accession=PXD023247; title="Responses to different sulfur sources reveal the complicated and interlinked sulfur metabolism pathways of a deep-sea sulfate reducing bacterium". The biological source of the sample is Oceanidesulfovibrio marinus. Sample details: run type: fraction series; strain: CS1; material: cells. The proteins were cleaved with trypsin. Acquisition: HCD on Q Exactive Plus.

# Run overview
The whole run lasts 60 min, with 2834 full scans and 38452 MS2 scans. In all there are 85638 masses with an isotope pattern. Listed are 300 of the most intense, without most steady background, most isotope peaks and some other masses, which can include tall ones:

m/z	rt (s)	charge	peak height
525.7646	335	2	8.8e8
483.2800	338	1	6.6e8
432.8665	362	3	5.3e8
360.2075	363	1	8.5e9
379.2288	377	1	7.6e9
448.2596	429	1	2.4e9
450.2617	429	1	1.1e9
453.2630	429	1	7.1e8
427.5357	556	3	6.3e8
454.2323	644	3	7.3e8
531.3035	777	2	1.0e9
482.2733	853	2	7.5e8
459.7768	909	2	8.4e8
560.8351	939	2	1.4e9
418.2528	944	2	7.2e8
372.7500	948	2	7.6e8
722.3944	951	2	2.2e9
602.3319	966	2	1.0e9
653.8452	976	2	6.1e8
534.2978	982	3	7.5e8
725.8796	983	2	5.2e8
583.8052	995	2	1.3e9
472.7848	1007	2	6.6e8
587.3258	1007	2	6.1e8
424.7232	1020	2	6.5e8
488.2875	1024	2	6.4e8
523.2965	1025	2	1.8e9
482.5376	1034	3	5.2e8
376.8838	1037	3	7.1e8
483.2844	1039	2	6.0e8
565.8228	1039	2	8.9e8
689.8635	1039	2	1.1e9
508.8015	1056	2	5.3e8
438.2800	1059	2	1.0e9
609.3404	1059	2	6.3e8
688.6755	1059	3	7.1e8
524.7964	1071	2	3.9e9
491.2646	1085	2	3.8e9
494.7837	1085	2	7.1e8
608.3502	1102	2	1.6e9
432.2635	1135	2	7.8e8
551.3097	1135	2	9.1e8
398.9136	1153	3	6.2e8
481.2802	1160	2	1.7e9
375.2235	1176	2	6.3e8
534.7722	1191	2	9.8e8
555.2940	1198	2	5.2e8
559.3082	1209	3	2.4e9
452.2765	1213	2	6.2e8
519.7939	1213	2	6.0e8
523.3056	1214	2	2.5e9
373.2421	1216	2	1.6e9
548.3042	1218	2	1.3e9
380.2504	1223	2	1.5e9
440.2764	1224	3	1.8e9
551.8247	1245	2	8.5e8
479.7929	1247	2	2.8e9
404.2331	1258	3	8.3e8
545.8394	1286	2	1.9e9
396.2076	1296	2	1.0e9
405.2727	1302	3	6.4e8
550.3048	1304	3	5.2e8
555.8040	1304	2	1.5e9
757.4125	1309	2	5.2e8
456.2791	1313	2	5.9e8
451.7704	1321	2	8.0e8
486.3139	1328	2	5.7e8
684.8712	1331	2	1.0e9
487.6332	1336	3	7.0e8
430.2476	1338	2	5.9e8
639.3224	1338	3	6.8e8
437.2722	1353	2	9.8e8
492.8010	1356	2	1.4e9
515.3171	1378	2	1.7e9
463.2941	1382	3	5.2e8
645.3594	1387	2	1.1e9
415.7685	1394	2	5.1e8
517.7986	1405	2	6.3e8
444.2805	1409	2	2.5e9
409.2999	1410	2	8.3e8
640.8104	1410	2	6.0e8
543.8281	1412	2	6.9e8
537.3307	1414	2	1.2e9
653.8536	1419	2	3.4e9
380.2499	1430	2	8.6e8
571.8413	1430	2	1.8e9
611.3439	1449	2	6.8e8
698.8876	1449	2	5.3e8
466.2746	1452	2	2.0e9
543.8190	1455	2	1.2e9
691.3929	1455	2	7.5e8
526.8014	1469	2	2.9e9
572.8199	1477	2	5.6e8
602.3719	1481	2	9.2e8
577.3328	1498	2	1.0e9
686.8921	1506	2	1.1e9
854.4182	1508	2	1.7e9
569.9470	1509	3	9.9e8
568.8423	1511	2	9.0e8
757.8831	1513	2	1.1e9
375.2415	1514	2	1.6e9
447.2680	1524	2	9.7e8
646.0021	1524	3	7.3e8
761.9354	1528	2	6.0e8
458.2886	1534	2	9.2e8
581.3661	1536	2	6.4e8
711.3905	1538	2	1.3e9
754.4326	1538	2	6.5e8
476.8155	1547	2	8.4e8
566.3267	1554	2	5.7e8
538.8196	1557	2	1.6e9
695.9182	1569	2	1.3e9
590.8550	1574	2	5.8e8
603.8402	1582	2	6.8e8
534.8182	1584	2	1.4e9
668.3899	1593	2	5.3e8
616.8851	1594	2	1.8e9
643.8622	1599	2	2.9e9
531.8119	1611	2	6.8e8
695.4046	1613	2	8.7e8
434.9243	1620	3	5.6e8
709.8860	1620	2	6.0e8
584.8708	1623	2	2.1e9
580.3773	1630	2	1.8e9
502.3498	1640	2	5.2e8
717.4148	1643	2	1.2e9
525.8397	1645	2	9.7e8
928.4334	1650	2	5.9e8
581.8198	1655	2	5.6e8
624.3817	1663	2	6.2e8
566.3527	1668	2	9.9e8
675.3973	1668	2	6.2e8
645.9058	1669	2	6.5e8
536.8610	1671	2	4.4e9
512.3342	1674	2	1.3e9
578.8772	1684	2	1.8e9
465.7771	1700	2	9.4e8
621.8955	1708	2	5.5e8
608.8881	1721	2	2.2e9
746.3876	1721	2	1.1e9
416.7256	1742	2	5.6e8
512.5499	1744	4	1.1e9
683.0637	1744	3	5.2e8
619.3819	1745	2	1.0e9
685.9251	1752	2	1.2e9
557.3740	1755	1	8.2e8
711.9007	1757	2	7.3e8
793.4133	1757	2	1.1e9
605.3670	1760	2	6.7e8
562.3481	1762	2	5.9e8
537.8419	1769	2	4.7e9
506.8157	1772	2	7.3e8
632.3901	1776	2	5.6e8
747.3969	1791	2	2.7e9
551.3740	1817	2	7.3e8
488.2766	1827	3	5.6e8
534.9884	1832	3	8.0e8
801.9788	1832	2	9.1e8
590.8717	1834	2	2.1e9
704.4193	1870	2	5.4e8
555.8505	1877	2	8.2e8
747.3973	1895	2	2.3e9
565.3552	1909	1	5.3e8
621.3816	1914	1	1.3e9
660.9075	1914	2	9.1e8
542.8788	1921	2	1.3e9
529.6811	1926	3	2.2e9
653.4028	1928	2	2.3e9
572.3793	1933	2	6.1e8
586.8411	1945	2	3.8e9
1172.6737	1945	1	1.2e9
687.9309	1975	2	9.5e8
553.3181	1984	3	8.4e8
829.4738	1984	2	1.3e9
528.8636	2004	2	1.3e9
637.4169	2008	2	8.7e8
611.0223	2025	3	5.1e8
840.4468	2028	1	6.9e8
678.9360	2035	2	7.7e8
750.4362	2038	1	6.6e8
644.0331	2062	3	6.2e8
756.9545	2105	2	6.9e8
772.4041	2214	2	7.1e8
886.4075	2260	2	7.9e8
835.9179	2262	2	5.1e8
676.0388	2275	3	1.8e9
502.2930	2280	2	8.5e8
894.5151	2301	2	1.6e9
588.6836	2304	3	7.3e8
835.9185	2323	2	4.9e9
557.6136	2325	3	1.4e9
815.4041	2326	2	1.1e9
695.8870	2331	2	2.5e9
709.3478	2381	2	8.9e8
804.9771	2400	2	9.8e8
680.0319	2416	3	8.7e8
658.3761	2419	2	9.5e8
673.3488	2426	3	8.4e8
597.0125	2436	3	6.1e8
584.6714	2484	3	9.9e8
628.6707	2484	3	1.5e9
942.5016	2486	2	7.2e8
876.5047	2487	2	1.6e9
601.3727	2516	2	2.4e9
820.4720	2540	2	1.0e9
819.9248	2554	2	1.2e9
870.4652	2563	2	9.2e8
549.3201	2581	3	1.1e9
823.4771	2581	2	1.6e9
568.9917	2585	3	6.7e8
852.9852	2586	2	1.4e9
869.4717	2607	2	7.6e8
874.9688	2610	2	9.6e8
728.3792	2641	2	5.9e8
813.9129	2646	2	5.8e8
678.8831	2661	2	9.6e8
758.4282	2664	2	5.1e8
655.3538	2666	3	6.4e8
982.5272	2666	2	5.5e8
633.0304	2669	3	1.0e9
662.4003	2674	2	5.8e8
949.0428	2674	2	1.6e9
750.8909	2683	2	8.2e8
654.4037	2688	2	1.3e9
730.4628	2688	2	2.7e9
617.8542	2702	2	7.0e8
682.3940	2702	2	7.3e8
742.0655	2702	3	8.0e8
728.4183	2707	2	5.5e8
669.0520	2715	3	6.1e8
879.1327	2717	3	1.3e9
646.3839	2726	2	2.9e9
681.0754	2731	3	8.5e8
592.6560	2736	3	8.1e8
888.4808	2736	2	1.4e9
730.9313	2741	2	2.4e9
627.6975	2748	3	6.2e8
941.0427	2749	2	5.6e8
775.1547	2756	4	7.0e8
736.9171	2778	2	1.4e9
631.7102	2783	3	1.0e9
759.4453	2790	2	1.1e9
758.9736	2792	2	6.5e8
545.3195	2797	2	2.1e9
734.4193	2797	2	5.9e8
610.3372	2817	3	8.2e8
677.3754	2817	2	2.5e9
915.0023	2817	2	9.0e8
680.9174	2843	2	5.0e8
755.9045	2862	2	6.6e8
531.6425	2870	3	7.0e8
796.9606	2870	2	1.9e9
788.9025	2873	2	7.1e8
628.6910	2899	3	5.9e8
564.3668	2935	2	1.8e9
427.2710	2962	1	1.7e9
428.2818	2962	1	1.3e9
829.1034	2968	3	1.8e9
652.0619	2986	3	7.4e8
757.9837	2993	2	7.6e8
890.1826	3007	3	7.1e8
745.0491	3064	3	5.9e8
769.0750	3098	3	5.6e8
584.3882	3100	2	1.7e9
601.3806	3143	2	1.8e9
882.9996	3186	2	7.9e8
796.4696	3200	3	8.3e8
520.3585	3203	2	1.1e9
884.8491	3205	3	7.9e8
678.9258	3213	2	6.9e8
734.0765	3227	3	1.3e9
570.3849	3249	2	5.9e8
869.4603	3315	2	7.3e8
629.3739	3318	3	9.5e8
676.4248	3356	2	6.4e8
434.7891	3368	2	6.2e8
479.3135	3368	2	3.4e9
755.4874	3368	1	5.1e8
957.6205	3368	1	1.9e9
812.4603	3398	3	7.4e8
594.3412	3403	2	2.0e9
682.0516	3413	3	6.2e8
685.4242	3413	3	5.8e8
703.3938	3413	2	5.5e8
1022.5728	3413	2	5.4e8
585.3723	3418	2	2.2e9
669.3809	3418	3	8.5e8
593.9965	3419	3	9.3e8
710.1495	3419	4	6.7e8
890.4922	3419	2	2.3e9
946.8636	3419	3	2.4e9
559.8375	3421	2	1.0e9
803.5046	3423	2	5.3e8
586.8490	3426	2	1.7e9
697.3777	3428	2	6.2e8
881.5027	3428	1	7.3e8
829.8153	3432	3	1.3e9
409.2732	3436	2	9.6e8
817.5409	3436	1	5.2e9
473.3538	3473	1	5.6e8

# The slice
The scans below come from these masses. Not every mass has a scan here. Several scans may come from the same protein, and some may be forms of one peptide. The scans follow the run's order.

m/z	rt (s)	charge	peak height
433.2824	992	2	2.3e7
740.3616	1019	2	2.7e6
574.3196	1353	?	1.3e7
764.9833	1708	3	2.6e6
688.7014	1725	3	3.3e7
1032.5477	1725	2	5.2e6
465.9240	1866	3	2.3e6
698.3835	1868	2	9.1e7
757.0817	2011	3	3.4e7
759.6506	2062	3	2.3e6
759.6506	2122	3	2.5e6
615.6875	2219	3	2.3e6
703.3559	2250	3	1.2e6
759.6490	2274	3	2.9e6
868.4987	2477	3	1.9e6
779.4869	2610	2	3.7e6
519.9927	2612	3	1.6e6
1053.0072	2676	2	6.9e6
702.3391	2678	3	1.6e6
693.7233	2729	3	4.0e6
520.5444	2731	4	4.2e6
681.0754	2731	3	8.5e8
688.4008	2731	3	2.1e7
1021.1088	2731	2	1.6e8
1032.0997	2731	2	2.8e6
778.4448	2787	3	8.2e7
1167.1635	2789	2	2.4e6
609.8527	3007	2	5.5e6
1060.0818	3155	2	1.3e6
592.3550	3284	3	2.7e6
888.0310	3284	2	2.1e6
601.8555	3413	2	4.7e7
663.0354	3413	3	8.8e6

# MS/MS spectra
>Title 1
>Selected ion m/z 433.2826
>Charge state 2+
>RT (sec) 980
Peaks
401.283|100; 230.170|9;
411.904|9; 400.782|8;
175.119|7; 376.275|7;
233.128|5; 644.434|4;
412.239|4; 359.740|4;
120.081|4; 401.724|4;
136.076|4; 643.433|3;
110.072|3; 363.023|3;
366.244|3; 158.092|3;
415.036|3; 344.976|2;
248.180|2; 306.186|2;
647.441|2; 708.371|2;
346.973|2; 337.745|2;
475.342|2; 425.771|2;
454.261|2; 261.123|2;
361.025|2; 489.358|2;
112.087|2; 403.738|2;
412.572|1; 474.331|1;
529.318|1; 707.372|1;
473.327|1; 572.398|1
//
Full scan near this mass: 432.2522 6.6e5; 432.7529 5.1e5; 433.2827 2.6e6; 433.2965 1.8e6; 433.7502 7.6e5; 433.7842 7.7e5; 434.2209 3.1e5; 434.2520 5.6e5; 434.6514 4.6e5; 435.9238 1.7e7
Suggested sequence: not identified

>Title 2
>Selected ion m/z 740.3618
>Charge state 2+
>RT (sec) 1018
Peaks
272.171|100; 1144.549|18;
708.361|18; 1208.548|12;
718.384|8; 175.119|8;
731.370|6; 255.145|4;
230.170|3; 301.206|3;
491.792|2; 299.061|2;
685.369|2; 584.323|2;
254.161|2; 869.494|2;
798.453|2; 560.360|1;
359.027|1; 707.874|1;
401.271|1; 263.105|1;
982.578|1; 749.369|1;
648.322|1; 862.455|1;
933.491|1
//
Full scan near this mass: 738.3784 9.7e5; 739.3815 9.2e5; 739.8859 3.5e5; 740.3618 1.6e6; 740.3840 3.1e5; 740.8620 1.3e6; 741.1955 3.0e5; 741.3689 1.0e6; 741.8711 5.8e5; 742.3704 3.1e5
Suggested sequence: [TMT6plex]-AM[Oxidation]AETLAC[Carbamidomethyl]DPR (near certain, 99%)
Identified fragments: 175.119 y1, 230.170 whole tag, 254.161 y2-H2O, 255.145 y2-NH3, 272.171 y2, 301.206 b1, 584.323 b4-CH4SO, 648.322 b4, 685.369 b5-CH4SO, 708.361 parent-CH4SO²⁺, 749.369 b5, 798.453 b6-CH4SO, 862.455 b6, 869.494 b7-CH4SO, 933.491 b7, 1144.549 b9-CH4SO, 1208.548 b9

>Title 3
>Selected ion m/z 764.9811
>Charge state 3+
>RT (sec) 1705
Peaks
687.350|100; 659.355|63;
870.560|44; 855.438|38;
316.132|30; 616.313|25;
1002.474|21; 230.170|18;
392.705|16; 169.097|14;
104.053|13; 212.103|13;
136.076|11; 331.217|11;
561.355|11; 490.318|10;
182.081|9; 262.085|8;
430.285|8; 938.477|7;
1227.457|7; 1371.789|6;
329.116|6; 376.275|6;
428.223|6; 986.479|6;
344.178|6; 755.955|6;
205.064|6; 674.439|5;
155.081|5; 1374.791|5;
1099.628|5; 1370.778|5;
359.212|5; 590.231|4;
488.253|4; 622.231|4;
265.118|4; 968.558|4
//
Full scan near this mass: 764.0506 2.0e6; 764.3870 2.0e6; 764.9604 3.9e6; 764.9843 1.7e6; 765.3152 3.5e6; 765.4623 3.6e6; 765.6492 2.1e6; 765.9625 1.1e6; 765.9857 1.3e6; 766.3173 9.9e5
Suggested sequence: [TMT6plex]-EEGAAPAMPGGMGGMGGM[Dioxidation]GGM[Oxidation]Y (long shot, 15%) / [TMT6plex]-EEGAAPAM[Oxidation]PGGMGGMGGMGGM[Dioxidation]Y (long shot, 5%) / [TMT6plex]-EEGAAPAM[Oxidation]PGGM[Dioxidation]GGMGGMGGMY (long shot, 5%) / [TMT6plex]-EEGAAPAM[Oxidation]PGGMGGMGGM[Dioxidation]GGMY (long shot, 5%)
The peaks do not settle the modification site.
Identified fragments (first sequence): 104.053 imm M, 136.076 imm Y, 182.081 y1, 212.103 internal PGG, 230.170 whole tag, 262.085 internal GGM[Oxidation], 265.118 y2-CH4SO, 329.116 y2, 331.217 a1, 359.212 b1, 488.253 b2, 616.313 b4, 659.355 a5, 687.350 b5, 855.438 b7, 986.479 b8

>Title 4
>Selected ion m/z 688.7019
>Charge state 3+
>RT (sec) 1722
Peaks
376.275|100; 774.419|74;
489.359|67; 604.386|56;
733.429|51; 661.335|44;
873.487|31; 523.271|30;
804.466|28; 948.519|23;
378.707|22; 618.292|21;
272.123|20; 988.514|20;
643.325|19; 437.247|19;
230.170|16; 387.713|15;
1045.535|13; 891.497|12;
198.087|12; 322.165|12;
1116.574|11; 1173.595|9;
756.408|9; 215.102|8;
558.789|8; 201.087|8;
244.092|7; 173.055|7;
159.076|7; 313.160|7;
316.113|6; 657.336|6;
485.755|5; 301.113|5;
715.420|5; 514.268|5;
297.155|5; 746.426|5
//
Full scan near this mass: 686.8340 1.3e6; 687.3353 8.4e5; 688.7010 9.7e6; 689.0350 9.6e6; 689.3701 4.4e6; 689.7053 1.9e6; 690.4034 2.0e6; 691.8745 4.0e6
Suggested sequence: [TMT6plex]-ENSTIVDGAGSAEDIK[TMT6plex] (near certain, 99%)
Identified fragments: 159.076 internal SA, 173.055 internal DG, 201.087 internal AE, 215.102 internal VD, 230.170 whole tag, 244.092 internal DGA, 272.123 internal VDG, 301.113 internal DGAG, 316.113 internal AED, 376.275 y1, 437.247 y6-H2O²⁺, 489.359 y2, 604.386 y3, 643.325 b4-H2O, 661.335 b4, 715.420 y4-H2O, 733.429 y4, 746.426 a5, 756.408 b5-H2O, 774.419 b5, 804.466 y5, 873.487 b6, 891.497 y6, 948.519 y7, 988.514 b7, 1045.535 b8, 1116.574 b9, 1173.595 b10

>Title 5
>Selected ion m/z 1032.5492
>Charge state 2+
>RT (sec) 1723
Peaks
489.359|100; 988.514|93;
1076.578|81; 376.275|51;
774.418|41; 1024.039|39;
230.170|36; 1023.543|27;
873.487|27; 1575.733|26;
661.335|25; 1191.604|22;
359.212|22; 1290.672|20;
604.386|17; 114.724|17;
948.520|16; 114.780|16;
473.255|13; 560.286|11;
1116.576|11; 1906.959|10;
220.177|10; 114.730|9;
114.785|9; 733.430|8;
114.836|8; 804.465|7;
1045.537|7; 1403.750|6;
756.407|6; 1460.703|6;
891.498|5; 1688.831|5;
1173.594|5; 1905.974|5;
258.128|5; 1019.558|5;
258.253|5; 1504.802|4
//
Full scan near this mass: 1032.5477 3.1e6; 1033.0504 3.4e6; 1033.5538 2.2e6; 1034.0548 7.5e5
The same neutral mass as scan 4, in a different charge state and at about the same time. The peaks in common include that scan's b10, y1, y2, y3, y4, y5, y6 and y7.
Suggested sequence: [TMT6plex]-ENSTIVDGAGSAEDIK[TMT6plex] (near certain, 99%)
Identified fragments: 230.170 whole tag, 359.212 b1, 376.275 y1, 473.255 b2, 489.359 y2, 560.286 b3, 604.386 y3, 661.335 b4, 733.430 y4, 756.407 b5-H2O, 774.418 b5, 804.465 y5, 873.487 b6, 891.498 y6, 948.520 y7, 988.514 b7, 1019.558 y8, 1023.543 parent-H2O²⁺, 1024.039 parent-NH3²⁺, 1045.537 b8, 1076.578 y9, 1116.576 b9, 1173.594 b10, 1191.604 y10, 1290.672 y11, 1403.750 y12, 1460.703 b13, 1504.802 y13, 1575.733 b14

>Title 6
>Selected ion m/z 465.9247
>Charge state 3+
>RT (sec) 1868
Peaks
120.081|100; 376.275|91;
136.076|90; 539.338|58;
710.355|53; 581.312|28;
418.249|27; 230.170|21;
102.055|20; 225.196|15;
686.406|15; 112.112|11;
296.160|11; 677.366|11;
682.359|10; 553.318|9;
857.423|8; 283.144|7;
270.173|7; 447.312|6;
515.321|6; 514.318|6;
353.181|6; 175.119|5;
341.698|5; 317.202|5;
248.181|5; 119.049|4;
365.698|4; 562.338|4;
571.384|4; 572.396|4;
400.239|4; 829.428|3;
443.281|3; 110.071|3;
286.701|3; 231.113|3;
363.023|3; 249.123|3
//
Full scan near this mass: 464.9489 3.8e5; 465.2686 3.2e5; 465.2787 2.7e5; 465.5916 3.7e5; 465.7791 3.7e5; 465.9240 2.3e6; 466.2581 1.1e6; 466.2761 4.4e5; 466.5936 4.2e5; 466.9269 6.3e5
Suggested sequence: [TMT6plex]-STYEFYK[TMT6plex] (near certain, 99%)
Identified fragments: 102.055 imm E, 120.081 imm F, 136.076 imm Y, 230.170 whole tag, 270.173 y2²⁺, 317.202 b1, 376.275 y1, 400.239 b2-H2O, 418.249 b2, 539.338 y2, 553.318 a3, 581.312 b3, 682.359 a4, 686.406 y3, 710.355 b4, 829.428 a5, 857.423 b5

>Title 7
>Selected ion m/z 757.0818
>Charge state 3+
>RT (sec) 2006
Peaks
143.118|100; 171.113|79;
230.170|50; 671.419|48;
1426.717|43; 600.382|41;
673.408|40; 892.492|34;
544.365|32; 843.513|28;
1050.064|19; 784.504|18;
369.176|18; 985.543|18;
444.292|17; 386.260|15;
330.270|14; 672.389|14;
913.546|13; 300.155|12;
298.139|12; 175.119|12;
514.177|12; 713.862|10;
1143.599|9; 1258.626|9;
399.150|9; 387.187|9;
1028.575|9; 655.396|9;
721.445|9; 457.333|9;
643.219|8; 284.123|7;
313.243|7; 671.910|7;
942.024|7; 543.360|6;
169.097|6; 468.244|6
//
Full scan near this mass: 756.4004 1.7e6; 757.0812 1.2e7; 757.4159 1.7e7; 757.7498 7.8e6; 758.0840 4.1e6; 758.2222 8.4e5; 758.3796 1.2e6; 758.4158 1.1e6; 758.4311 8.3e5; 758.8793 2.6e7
Suggested sequence: AVESVK[TMT6plex]PADDDELAGVGIVR (near certain, 99%)
Identified fragments: 143.118 a2, 169.097 internal PA, 171.113 b2, 175.119 y1, 230.170 whole tag, 284.123 internal PAD, 300.155 b3, 369.176 b4-H2O, 387.187 b4, 399.150 internal PADD, 444.292 y4, 457.333 internal VK[TMT6plex], 468.244 b5-H2O, 514.177 internal PADDD, 543.360 y5, 544.365 internal SVK[TMT6plex], 600.382 y6, 643.219 internal PADDDE, 671.419 y7, 673.408 internal ESVK[TMT6plex], 713.862 y14²⁺, 784.504 y8, 843.513 b6, 892.492 y15²⁺, 913.546 y9, 942.024 y16²⁺, 985.543 y17²⁺, 1028.575 y10, 1050.064 y18²⁺, 1143.599 y11, 1258.626 y12, 1426.717 y14

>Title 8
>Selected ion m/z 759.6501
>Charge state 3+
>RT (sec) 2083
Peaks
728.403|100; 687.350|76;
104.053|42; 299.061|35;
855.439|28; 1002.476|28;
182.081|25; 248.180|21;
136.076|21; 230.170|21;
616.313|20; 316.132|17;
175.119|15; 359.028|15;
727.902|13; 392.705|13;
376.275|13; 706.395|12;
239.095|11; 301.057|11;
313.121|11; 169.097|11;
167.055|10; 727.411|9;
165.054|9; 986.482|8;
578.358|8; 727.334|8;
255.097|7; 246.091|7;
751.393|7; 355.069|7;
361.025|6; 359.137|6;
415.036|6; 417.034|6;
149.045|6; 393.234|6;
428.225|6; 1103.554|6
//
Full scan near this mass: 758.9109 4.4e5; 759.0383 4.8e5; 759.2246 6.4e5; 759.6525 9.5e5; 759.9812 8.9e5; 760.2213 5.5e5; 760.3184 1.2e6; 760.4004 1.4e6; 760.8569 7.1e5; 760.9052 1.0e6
Suggested sequence: [TMT6plex]-EEGAAPAM[Oxidation]PGGM[Oxidation]GGMGGMGGMY (long shot, 25%) / [TMT6plex]-EEGAAPAM[Oxidation]PGGMGGMGGM[Oxidation]GGMY (long shot, 20%) / [TMT6plex]-EEGAAPAM[Oxidation]PGGMGGM[Oxidation]GGMGGMY (long shot, 20%) / [TMT6plex]-EEGAAPAMPGGM[Oxidation]GGMGGM[Oxidation]GGMY (long shot, 5%)
The peaks do not settle the modification site.
Identified fragments (first sequence): 104.053 imm M, 136.076 imm Y, 182.081 y1, 230.170 whole tag, 246.091 internal GGM, 313.121 y2, 316.132 internal PAM[Oxidation], 359.137 internal M[Oxidation]PGG, 616.313 b4, 687.350 b5, 855.439 b7, 1002.476 b8

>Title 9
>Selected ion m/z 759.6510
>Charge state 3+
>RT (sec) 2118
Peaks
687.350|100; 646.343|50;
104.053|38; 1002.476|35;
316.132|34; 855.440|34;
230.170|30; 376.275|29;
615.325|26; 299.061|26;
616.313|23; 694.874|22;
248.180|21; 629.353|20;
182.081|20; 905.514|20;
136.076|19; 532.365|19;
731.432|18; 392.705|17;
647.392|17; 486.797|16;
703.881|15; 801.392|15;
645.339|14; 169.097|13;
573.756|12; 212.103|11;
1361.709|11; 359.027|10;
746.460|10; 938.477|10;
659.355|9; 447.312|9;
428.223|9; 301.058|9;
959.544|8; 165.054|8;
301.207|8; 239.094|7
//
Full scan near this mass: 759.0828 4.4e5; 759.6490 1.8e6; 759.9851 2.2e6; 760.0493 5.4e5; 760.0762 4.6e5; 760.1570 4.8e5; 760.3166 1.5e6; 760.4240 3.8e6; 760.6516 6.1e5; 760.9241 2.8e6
Suggested sequence: [TMT6plex]-EEGAAPAM[Oxidation]PGGM[Oxidation]GGMGGMGGMY (long shot, 20%) / [TMT6plex]-EEGAAPAM[Oxidation]PGGMGGMGGM[Oxidation]GGMY (long shot, 15%) / [TMT6plex]-EEGAAPAM[Oxidation]PGGMGGM[Oxidation]GGMGGMY (long shot, 15%) / [TMT6plex]-EEGAAPAM[Oxidation]PGGMGGMGGMGGM[Oxidation]Y (long shot, 10%)
The peaks do not settle the modification site.
Identified fragments (first sequence): 104.053 imm M, 136.076 imm Y, 182.081 y1, 212.103 internal PGG, 230.170 whole tag, 316.132 internal PAM[Oxidation], 616.313 b4, 659.355 a5, 687.350 b5, 855.440 b7, 938.477 b8-CH4SO, 1002.476 b8

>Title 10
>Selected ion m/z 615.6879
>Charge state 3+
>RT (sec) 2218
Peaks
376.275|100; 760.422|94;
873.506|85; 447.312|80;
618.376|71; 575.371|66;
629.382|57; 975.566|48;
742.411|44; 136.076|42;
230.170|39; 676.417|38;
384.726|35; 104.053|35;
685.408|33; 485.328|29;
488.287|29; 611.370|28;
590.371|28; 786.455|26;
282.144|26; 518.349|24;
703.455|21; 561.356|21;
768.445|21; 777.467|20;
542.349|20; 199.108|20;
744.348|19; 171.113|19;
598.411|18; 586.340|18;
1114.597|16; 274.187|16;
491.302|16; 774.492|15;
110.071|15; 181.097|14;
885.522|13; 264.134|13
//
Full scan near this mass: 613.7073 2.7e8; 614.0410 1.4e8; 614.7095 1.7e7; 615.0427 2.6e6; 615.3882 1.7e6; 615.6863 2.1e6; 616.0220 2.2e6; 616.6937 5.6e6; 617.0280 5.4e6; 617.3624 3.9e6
Suggested sequence: [TMT6plex]-LENVTVNDLGNAK[TMT6plex] (near certain, 99%)
Identified fragments: 230.170 whole tag, 376.275 y1, 447.312 y2, 561.356 y3, 586.340 b3, 618.376 y4, 685.408 b4, 768.445 b5-H2O, 786.455 b5, 885.522 b6, 1114.597 b8

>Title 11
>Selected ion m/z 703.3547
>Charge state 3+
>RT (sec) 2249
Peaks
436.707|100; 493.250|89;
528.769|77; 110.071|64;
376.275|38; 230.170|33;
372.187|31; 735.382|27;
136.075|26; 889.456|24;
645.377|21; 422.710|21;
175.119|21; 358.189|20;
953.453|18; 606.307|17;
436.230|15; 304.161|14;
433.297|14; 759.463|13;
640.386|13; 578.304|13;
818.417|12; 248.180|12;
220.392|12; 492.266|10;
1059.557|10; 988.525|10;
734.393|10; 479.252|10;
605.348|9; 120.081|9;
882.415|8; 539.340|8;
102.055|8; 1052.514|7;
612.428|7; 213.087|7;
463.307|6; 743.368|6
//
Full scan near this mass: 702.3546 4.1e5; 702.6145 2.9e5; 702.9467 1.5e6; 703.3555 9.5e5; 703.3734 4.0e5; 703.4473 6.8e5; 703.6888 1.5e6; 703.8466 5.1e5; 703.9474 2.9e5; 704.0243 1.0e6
Suggested sequence: [TMT6plex]-FDNHELAVAM[Oxidation]GASLMTR (very likely, 95%)
Identified fragments: 102.055 imm E, 110.071 imm H, 120.081 imm F, 175.119 y1, 230.170 whole tag, 304.161 y5²⁺, 372.187 b4²⁺, 436.707 b5²⁺, 492.266 b2, 493.250 b6²⁺, 528.769 b7²⁺, 578.304 b8²⁺, 606.307 b3, 735.382 y7, 743.368 b4, 818.417 y8-CH4SO, 882.415 y8, 889.456 y9-CH4SO, 953.453 y9, 988.525 y10-CH4SO, 1052.514 y10, 1059.557 y11-CH4SO

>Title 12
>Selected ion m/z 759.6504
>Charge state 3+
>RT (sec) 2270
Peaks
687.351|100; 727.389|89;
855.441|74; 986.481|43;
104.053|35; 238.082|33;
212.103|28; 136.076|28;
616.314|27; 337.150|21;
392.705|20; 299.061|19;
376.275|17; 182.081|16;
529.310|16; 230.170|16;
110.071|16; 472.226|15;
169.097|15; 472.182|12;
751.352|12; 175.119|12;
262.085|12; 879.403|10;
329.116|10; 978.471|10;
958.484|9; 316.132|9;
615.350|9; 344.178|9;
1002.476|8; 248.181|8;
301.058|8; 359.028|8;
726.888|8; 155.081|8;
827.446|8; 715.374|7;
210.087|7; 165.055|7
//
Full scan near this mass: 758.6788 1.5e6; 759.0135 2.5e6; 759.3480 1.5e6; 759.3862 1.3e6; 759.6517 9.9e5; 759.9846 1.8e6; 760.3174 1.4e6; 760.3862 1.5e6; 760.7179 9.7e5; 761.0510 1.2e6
Suggested sequence: [TMT6plex]-EEGAAPAMPGGM[Oxidation]GGMGGMGGM[Oxidation]Y (long shot, 25%) / [TMT6plex]-EEGAAPAMPGGMGGMGGM[Oxidation]GGM[Oxidation]Y (long shot, 20%) / [TMT6plex]-EEGAAPAMPGGMGGM[Oxidation]GGMGGM[Oxidation]Y (long shot, 20%) / [TMT6plex]-EEGAAPAMPGGM[Oxidation]GGMGGM[Oxidation]GGMY (long shot, 5%)
The peaks do not settle the modification site.
Identified fragments (first sequence): 104.053 imm M, 136.076 imm Y, 155.081 internal PG, 169.097 internal AP, 182.081 y1, 212.103 internal PGG, 230.170 whole tag, 262.085 internal GGM[Oxidation], 329.116 y2, 616.314 b4, 687.351 b5, 827.446 a7, 855.441 b7, 958.484 a8, 986.481 b8

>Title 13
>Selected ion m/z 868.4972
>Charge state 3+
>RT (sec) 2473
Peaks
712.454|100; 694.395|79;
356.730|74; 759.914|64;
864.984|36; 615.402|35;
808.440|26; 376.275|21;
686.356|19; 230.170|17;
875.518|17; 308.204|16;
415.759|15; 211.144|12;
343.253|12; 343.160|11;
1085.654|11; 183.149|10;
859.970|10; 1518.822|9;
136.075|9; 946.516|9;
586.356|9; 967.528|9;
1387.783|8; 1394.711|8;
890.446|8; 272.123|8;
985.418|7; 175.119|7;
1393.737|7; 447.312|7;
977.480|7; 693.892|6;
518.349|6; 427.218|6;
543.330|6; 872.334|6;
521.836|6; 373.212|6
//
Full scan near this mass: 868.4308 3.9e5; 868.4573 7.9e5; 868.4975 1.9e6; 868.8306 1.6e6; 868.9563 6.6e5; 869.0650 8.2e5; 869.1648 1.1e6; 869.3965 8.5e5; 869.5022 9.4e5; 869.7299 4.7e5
Suggested sequence: [TMT6plex]-QK[TMT6plex]DVIETDMPIYPPAAK[TMT6plex] (near certain, 99%)
Identified fragments: 136.075 imm Y, 183.149 internal PI-CO, 211.144 internal PI, 230.170 whole tag, 308.204 y4²⁺, 356.730 y5²⁺, 376.275 y1, 415.759 b3²⁺, 447.312 y2, 518.349 y3, 521.836 b5²⁺, 543.330 y8²⁺, 586.356 b6²⁺, 615.402 y4, 694.395 b8²⁺, 712.454 y5, 759.914 b9²⁺, 808.440 b10²⁺, 864.984 b11²⁺, 875.518 y6, 946.516 b12²⁺, 1085.654 y8, 1387.783 b8, 1518.822 b9

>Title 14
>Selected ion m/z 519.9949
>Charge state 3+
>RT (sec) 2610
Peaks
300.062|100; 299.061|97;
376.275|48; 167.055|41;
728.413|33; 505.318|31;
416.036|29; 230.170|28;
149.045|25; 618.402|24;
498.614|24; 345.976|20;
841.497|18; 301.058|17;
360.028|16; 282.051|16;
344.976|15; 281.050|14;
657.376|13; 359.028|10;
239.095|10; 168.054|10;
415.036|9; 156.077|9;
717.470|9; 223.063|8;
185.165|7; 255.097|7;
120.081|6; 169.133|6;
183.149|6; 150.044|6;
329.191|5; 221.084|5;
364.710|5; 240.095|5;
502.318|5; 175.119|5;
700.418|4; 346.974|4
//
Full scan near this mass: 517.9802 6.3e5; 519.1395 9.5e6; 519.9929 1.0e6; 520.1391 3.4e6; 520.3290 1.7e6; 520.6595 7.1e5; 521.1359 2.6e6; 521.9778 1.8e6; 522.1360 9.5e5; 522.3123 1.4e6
Suggested sequence: [TMT6plex]-AGLEGAIVLEK[TMT6plex] (near certain, 99%)
Identified fragments: 230.170 whole tag, 376.275 y1, 505.318 y2, 618.402 y3, 657.376 b5, 700.418 a6, 717.470 y4, 728.413 b6, 841.497 b7

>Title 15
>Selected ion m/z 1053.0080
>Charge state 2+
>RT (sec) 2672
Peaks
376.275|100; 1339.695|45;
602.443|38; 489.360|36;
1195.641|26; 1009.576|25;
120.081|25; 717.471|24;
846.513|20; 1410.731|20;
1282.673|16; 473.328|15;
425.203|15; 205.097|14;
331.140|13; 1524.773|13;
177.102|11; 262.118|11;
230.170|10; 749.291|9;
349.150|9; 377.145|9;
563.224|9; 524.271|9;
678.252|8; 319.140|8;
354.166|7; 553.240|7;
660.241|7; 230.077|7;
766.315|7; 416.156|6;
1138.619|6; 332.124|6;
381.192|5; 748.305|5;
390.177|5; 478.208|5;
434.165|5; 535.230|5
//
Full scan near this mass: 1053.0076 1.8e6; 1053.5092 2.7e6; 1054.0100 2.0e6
Suggested sequence: GDGFGFNAGSGEYEDLIK[TMT6plex] (near certain, 99%)
Identified fragments: 120.081 imm F, 177.102 internal GF-CO, 205.097 internal GF, 230.077 b3, 230.170 whole tag, 262.118 internal FN, 319.140 internal GFN, 349.150 a4, 376.275 y1, 377.145 b4, 390.177 internal GFNA, 416.156 b5-H2O, 434.165 b5, 489.360 y2, 563.224 b6-H2O, 602.443 y3, 678.252 b7-NH3, 717.471 y4, 748.305 b8-H2O, 749.291 b8-NH3, 766.315 b8, 846.513 y5, 1009.576 y6, 1138.619 y7, 1195.641 y8, 1282.673 y9, 1339.695 y10, 1410.731 y11, 1524.773 y12

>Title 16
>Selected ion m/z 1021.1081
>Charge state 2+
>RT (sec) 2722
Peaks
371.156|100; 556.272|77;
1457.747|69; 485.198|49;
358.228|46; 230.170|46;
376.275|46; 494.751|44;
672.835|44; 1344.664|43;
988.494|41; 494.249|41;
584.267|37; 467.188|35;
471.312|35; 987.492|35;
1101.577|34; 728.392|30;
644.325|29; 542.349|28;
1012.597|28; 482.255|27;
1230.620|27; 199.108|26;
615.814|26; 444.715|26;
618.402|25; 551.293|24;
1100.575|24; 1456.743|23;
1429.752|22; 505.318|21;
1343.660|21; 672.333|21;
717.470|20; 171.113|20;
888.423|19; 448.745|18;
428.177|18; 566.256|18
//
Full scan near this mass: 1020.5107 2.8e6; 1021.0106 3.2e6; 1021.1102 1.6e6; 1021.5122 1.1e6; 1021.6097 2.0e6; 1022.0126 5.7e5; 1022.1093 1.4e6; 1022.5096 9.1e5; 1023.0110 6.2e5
Compared with scan 14, this peptide measures about 483.24 Da heavier. Recurring here: that scan's y1, y2, y3 and y4.
Suggested sequence: [TMT6plex]-QIAGNAGLEGAIVLEK[TMT6plex] (very likely, 90%)
Identified fragments: 230.170 whole tag, 358.228 b1, 376.275 y1, 471.312 b2, 505.318 y2, 542.349 b3, 618.402 y3, 717.470 y4, 1012.597 parent-NH3²⁺

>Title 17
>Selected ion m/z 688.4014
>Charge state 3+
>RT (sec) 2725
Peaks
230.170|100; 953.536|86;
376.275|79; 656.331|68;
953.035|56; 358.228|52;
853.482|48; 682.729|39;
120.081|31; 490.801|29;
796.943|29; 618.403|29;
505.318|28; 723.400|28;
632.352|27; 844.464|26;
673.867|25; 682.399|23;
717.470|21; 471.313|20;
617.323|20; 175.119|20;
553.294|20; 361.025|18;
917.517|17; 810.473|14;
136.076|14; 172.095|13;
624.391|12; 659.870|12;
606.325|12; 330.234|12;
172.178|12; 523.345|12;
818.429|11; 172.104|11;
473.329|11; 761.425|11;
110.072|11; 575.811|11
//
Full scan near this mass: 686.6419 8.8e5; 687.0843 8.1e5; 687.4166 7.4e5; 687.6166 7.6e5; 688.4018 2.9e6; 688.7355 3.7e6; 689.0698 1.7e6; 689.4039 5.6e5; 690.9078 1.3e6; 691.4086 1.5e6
Suggested sequence: [TMT6plex]-QIAGNAGLEGAIVLEK[TMT6plex] plus a sodium ion in place of a proton (+21.982 Da), site not determined (toss-up, 40%)
Identified fragments: 230.170 whole tag, 330.234 a1, 358.228 b1, 376.275 y1, 471.313 b2, 505.318 y2, 618.403 y3, 682.399 parent-H2O³⁺, 682.729 parent-NH3³⁺, 717.470 y4, 761.425 y13²⁺, 796.943 y14²⁺, 853.482 y15²⁺

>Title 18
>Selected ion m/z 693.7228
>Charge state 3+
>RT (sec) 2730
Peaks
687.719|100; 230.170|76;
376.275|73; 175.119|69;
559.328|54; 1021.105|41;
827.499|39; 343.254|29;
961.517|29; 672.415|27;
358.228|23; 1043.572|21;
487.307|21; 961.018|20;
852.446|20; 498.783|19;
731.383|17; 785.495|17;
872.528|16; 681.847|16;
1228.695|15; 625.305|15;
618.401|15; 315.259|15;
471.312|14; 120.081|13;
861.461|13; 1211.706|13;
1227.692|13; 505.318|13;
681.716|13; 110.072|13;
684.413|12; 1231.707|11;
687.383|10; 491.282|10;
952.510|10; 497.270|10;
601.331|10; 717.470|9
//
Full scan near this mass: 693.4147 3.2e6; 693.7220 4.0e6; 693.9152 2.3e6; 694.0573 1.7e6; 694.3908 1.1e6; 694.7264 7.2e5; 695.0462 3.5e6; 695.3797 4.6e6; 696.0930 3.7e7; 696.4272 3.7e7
Suggested sequence: [TMT6plex]-QIAGNAGLEGAIVLEK[TMT6plex] with a calcium ion in place of two protons (+37.947 Da); the site is not settled (toss-up, 40%)
Identified fragments: 230.170 whole tag, 358.228 b1, 376.275 y1, 471.312 b2, 487.307 y2-H2O, 505.318 y2, 618.401 y3, 687.719 parent-H2O³⁺, 717.470 y4, 861.461 y15²⁺

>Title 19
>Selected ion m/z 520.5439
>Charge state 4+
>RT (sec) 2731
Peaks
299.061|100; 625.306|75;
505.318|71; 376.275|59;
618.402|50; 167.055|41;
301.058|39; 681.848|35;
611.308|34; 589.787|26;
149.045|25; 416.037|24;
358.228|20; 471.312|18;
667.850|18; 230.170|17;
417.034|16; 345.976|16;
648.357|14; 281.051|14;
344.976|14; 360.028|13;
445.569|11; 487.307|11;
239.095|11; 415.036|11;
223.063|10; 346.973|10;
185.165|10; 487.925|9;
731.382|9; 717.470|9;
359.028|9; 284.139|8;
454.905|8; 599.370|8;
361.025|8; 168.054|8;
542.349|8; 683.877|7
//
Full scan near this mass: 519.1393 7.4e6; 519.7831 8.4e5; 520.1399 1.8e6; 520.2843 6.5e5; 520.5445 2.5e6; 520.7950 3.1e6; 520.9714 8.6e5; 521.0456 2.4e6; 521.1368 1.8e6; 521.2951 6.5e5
Relative to scan 16, this peptide measures about 37.94 Da heavier. The peaks in common include scan 16's b1, b2, b3, y1, y2, y3 and y4.
Suggested sequence: [TMT6plex]-QIAGNAGLEGAIVLEK[TMT6plex] with a calcium ion in place of two protons (+37.947 Da) (unlocalised) (very likely, 90%)
Identified fragments: 230.170 whole tag, 358.228 b1, 376.275 y1, 471.312 b2, 487.307 y2-H2O, 505.318 y2, 542.349 b3, 599.370 b4, 618.402 y3, 648.357 y10²⁺, 683.877 y11²⁺, 717.470 y4

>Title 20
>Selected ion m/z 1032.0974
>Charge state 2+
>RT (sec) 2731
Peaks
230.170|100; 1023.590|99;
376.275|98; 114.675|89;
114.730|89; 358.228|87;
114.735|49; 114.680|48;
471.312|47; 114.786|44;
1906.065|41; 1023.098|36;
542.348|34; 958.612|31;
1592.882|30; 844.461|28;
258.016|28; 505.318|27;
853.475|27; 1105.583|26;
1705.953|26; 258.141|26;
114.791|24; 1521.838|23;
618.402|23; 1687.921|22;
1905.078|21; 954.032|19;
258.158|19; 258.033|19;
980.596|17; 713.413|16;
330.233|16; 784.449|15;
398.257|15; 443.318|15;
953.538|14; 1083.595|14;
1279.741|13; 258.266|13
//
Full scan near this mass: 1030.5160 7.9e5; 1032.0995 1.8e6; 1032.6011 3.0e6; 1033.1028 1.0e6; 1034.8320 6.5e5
Relative to scan 16, this peptide measures about 21.98 Da heavier. Recurring here: scan 16's b1, b2, b3, y1, y2 and y3.
Suggested sequence: [TMT6plex]-QIAGNAGLEGAIVLEK[TMT6plex] plus a sodium ion in place of a proton (+21.982 Da), site not determined (very likely, 90%)
Identified fragments: 230.170 whole tag, 330.233 a1, 358.228 b1, 376.275 y1, 443.318 a2, 471.312 b2, 505.318 y2, 542.348 b3, 618.402 y3, 713.413 b5, 784.449 b6, 958.612 y7, 1023.098 parent-H2O²⁺, 1023.590 parent-NH3²⁺, 1105.583 b9, 1279.741 y10, 1521.838 y13, 1592.882 y14, 1687.921 b15, 1705.953 y15

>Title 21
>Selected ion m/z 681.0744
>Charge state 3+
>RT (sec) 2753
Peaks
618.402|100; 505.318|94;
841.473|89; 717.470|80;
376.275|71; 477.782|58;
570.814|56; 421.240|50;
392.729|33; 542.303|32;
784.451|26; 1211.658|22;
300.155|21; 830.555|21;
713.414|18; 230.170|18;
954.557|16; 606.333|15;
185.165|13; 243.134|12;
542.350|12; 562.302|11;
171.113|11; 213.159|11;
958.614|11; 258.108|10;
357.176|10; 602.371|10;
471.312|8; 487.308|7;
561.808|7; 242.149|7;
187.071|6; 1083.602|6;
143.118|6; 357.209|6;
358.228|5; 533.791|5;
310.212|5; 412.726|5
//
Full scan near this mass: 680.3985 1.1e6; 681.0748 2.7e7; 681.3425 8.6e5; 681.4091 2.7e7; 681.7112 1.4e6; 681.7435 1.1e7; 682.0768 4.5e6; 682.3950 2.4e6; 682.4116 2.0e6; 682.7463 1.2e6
The same neutral mass as scan 16, at another charge. Shared peaks include scan 16's b1, b2, b3, y1, y2, y3 and y4.
Suggested sequence: [TMT6plex]-QIAGNAGLEGAIVLEK[TMT6plex] (near certain, 99%)
Identified fragments: 143.118 internal GL-CO, 171.113 internal GL, 185.165 internal IV-CO, 187.071 internal EG, 213.159 internal IV, 230.170 whole tag, 242.149 internal IAG, 243.134 internal LE, 258.108 internal EGA, 300.155 internal GLE, 357.176 internal GLEG, 358.228 b1, 376.275 y1, 471.312 b2, 487.308 y2-H2O, 505.318 y2, 542.350 b3, 618.402 y3, 713.414 b5, 717.470 y4, 784.451 b6, 830.555 y5, 841.473 b7, 954.557 b8, 958.614 y7, 1083.602 b9, 1211.658 b11

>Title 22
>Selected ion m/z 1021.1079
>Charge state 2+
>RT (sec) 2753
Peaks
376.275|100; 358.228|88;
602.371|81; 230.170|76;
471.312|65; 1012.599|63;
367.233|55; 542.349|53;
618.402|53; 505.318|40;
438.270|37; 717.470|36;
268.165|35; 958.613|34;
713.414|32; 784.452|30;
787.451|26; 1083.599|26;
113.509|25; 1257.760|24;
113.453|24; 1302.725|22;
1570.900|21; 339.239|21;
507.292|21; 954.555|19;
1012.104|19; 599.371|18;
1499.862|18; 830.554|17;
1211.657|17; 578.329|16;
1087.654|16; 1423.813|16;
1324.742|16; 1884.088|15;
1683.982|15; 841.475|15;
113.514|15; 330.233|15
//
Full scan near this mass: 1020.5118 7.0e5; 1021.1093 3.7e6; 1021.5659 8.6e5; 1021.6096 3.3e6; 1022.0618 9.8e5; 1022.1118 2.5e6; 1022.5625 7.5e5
Same neutral mass as scan 21, at another charge and at about the same time. Recurring here: scan 21's b9, b11, y1, y2, y3, y4, y5 and y7.
Suggested sequence: [TMT6plex]-QIAGNAGLEGAIVLEK[TMT6plex] (near certain, 99%)
Identified fragments: 230.170 whole tag, 330.233 a1, 358.228 b1, 376.275 y1, 471.312 b2, 505.318 y2, 542.349 b3, 599.371 b4, 618.402 y3, 713.414 b5, 717.470 y4, 784.452 b6, 830.554 y5, 841.475 b7, 954.555 b8, 958.613 y7, 1012.104 parent-H2O²⁺, 1012.599 parent-NH3²⁺, 1083.599 b9, 1087.654 y8, 1211.657 b11, 1257.760 y10, 1324.742 b12, 1423.813 b13, 1499.862 y13, 1570.900 y14, 1683.982 y15

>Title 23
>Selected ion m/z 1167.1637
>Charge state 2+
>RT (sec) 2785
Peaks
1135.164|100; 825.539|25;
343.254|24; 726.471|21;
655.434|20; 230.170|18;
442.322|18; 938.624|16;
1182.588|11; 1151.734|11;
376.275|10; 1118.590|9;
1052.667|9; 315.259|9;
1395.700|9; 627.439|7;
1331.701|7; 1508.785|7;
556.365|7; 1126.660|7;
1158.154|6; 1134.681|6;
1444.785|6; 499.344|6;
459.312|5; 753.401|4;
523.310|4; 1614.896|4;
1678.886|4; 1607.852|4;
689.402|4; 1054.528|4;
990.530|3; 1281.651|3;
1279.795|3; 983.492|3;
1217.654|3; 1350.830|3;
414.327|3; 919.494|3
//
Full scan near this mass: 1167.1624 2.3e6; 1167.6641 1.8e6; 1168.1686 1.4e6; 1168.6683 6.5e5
Suggested sequence: [TMT6plex]-IVGGVAVINVGAATETEM[Oxidation]K[TMT6plex] (near certain, 99%)
Identified fragments: 230.170 whole tag, 315.259 a1, 343.254 b1, 376.275 y1, 414.327 a2, 442.322 b2, 459.312 y2-CH4SO, 499.344 b3, 523.310 y2, 556.365 b4, 627.439 a5, 655.434 b5, 689.402 y4-CH4SO, 726.471 b6, 753.401 y4, 825.539 b7, 919.494 y6-CH4SO, 938.624 b8, 983.492 y6, 990.530 y7-CH4SO, 1052.667 b9, 1054.528 y7, 1118.590 y9-CH4SO, 1135.164 parent-CH4SO²⁺, 1151.734 b10, 1158.154 parent-H2O²⁺, 1182.588 y9, 1217.654 y10-CH4SO, 1279.795 b12, 1281.651 y10, 1331.701 y11-CH4SO, 1350.830 b13, 1395.700 y11, 1444.785 y12-CH4SO, 1508.785 y12, 1607.852 y13, 1614.896 y14-CH4SO, 1678.886 y14

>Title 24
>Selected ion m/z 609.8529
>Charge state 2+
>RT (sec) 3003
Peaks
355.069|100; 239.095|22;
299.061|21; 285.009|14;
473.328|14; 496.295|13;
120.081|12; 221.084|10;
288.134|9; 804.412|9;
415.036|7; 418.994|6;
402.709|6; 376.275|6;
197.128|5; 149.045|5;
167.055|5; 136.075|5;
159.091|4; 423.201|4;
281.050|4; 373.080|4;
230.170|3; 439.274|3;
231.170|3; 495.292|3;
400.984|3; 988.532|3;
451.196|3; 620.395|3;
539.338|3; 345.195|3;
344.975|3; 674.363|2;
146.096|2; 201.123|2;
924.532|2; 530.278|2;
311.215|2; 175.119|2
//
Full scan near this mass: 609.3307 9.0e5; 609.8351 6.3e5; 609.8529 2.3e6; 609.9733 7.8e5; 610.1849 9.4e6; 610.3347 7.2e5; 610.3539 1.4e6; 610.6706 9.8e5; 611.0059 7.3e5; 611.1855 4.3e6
Suggested sequence: [TMT6plex]-AM[Oxidation]LQDIAVL (toss-up, 45%)
Identified fragments: 230.170 whole tag, 231.170 y2, 804.412 b5, 924.532 b7-CH4SO, 988.532 b7

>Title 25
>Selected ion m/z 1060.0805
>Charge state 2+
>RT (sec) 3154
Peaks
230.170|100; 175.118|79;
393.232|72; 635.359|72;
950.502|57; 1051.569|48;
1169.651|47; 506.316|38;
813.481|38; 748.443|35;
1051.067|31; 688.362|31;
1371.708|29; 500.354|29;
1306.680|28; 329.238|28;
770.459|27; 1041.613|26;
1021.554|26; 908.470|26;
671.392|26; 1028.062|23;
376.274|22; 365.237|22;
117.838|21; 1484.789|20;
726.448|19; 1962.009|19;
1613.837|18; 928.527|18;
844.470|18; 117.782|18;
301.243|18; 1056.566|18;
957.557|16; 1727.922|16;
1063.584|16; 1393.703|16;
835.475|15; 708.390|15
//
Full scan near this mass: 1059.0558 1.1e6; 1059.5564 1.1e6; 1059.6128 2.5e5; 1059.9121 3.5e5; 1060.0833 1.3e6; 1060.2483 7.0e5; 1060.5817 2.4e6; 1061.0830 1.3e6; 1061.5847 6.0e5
Suggested sequence: [TMT6plex]-YLELSDLNESPELLVR (near certain, 99%)
Identified fragments: 175.118 y1, 230.170 whole tag, 365.237 a1, 393.232 b1, 500.354 y4, 506.316 b2, 635.359 b3, 726.448 y6, 748.443 b4, 813.481 y7, 835.475 b5, 950.502 b6, 1051.067 parent-H2O²⁺, 1051.569 parent-NH3²⁺, 1056.566 y9, 1063.584 b7, 1169.651 y10, 1306.680 b9, 1371.708 y12, 1393.703 b10, 1484.789 y13, 1613.837 y14

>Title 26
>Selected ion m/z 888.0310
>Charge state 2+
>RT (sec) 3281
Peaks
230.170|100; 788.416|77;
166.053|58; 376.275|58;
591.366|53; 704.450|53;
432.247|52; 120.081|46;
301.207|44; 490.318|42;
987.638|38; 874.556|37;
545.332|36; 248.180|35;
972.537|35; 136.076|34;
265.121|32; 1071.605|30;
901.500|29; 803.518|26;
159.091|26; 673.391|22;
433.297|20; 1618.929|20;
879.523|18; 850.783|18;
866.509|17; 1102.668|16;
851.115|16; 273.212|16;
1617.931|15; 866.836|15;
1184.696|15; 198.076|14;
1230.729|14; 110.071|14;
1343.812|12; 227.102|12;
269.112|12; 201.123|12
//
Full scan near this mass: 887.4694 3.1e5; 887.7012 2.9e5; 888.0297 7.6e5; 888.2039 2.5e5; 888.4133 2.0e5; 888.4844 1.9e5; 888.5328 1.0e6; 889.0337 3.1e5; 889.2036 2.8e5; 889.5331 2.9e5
Suggested sequence: [TMT6plex]-AMLQDIAVLTGGK[TMT6plex] (near certain, 99%)
Identified fragments: 230.170 whole tag, 273.212 a1, 301.207 b1, 376.275 y1, 432.247 b2, 433.297 y2, 490.318 y3, 545.332 b3, 591.366 y4, 673.391 b4, 704.450 y5, 788.416 b5, 803.518 y6, 874.556 y7, 901.500 b6, 972.537 b7, 987.638 y8, 1071.605 b8, 1102.668 y9, 1184.696 b9, 1230.729 y10, 1343.812 y11

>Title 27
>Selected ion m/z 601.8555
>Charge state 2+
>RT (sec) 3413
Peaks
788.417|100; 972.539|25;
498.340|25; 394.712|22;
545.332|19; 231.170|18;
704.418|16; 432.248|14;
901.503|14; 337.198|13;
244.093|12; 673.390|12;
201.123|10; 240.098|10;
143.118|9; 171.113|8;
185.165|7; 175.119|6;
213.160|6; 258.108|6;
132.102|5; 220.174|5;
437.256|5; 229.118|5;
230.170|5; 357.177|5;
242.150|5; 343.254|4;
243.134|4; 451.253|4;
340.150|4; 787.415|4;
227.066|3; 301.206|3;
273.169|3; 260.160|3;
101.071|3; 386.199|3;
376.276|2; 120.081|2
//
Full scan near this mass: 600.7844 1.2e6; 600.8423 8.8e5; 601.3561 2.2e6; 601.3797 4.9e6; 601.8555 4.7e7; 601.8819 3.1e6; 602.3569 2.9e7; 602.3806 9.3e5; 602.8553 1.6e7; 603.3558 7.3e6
Against scan 26, the neutral mass is about 572.35 Da lighter. The peaks in common include scan 26's b1, b2, b3, b4, b5, b6 and b7. Shifted by that mass: scan 26's y5 to 132.102 (y1 here), y6 to 231.170 (y2 here).
Suggested sequence: [TMT6plex]-AMLQDIAVL (near certain, 99%)
Identified fragments: 101.071 imm Q, 132.102 y1, 143.118 internal AV-CO, 171.113 internal AV, 201.123 internal DI-CO, 213.160 y2-H2O, 229.118 internal DI, 230.170 whole tag, 231.170 y2, 242.150 internal LQ, 244.093 internal QD, 301.206 b1, 357.177 internal LQD, 432.248 b2, 545.332 b3, 673.390 b4, 788.417 b5, 901.503 b6, 972.539 b7

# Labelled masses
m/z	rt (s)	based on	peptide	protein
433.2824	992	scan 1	not assigned	-
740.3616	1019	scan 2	[TMT6plex]-AM[Oxidation]AETLAC[Carbamidomethyl]DPR	Phosphoenolpyruvate carboxykinase (ATP) (A0ABX6NCW6)
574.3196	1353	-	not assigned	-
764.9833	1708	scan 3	[TMT6plex]-EEGAAPAMPGGMGGMGGM[Dioxidation]GGM[Oxidation]Y (only a guess)	groL, if the peptide is right
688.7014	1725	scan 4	[TMT6plex]-ENSTIVDGAGSAEDIK[TMT6plex]	groL
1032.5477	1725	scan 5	[TMT6plex]-ENSTIVDGAGSAEDIK[TMT6plex]	groL
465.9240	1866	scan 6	[TMT6plex]-STYEFYK[TMT6plex]	Phosphoenolpyruvate carboxykinase (ATP) (A0ABX6NCW6)
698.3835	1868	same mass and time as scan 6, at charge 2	[TMT6plex]-STYEFYK[TMT6plex]	Phosphoenolpyruvate carboxykinase (ATP) (A0ABX6NCW6)
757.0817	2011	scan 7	AVESVK[TMT6plex]PADDDELAGVGIVR	groL
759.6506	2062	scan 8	[TMT6plex]-EEGAAPAM[Oxidation]PGGM[Oxidation]GGMGGMGGMY (only a guess)	groL, if the peptide is right
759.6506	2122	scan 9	[TMT6plex]-EEGAAPAM[Oxidation]PGGM[Oxidation]GGMGGMGGMY (only a guess)	groL, if the peptide is right
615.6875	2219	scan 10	[TMT6plex]-LENVTVNDLGNAK[TMT6plex]	groL
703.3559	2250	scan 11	[TMT6plex]-FDNHELAVAM[Oxidation]GASLMTR	Phosphoenolpyruvate carboxykinase (ATP) (A0ABX6NCW6)
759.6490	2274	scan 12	[TMT6plex]-EEGAAPAMPGGM[Oxidation]GGMGGMGGM[Oxidation]Y (only a guess)	groL, if the peptide is right
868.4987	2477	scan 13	[TMT6plex]-QK[TMT6plex]DVIETDMPIYPPAAK[TMT6plex]	Phosphoenolpyruvate carboxykinase (ATP) (A0ABX6NCW6)
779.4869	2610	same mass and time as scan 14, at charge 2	[TMT6plex]-AGLEGAIVLEK[TMT6plex]	groL
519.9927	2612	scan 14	[TMT6plex]-AGLEGAIVLEK[TMT6plex]	groL
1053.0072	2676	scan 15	GDGFGFNAGSGEYEDLIK[TMT6plex]	groL
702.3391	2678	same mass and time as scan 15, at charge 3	GDGFGFNAGSGEYEDLIK[TMT6plex]	groL
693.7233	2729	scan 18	[TMT6plex]-QIAGNAGLEGAIVLEK[TMT6plex] with a calcium ion in place of two protons (+37.947 Da); the site is not settled (only a guess)	groL, if the peptide is right
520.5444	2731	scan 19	[TMT6plex]-QIAGNAGLEGAIVLEK[TMT6plex] + a calcium ion in place of two protons (+37.947 Da) (site open)	groL
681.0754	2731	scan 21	[TMT6plex]-QIAGNAGLEGAIVLEK[TMT6plex]	groL
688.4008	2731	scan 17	[TMT6plex]-QIAGNAGLEGAIVLEK[TMT6plex] plus a sodium ion in place of a proton (+21.982 Da), site not determined (only a guess)	groL, if the peptide is right
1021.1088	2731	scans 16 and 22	[TMT6plex]-QIAGNAGLEGAIVLEK[TMT6plex]	groL
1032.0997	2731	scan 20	[TMT6plex]-QIAGNAGLEGAIVLEK[TMT6plex] with a sodium ion in place of a proton (+21.982 Da) (unlocalised)	groL
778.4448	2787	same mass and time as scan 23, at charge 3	[TMT6plex]-IVGGVAVINVGAATETEM[Oxidation]K[TMT6plex]	groL
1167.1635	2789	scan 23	[TMT6plex]-IVGGVAVINVGAATETEM[Oxidation]K[TMT6plex]	groL
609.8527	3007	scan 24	[TMT6plex]-AM[Oxidation]LQDIAVL (only a guess)	groL, if the peptide is right
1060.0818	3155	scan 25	[TMT6plex]-YLELSDLNESPELLVR	Phosphoenolpyruvate carboxykinase (ATP) (A0ABX6NCW6)
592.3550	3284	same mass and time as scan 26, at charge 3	[TMT6plex]-AMLQDIAVLTGGK[TMT6plex]	groL
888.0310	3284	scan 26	[TMT6plex]-AMLQDIAVLTGGK[TMT6plex]	groL
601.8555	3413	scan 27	[TMT6plex]-AMLQDIAVL	groL
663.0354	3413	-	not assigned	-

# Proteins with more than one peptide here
- Scans 2, 6, 11, 13 and 25: 5 peptides of Phosphoenolpyruvate carboxykinase (ATP) (E8L03_05660, A0ABX6NCW6). These scans cover residues 5-11, 22-32, 48-64, 399-415 and 552-567 of its 576 residues.
- Scans 4, 5, 7, 10, 14, 15, 16, 19, 20, 21, 22, 23, 26 and 27: 9 peptides of Chaperonin GroEL (groL, A0A6P1ZMB9). These scans cover residues 286-298, 308-320, 327-342, 371-389, 424-443, 452-467 and 473-490 of its 548 residues. Scans 3, 8, 9, 12, 17, 18 and 24 may belong here too.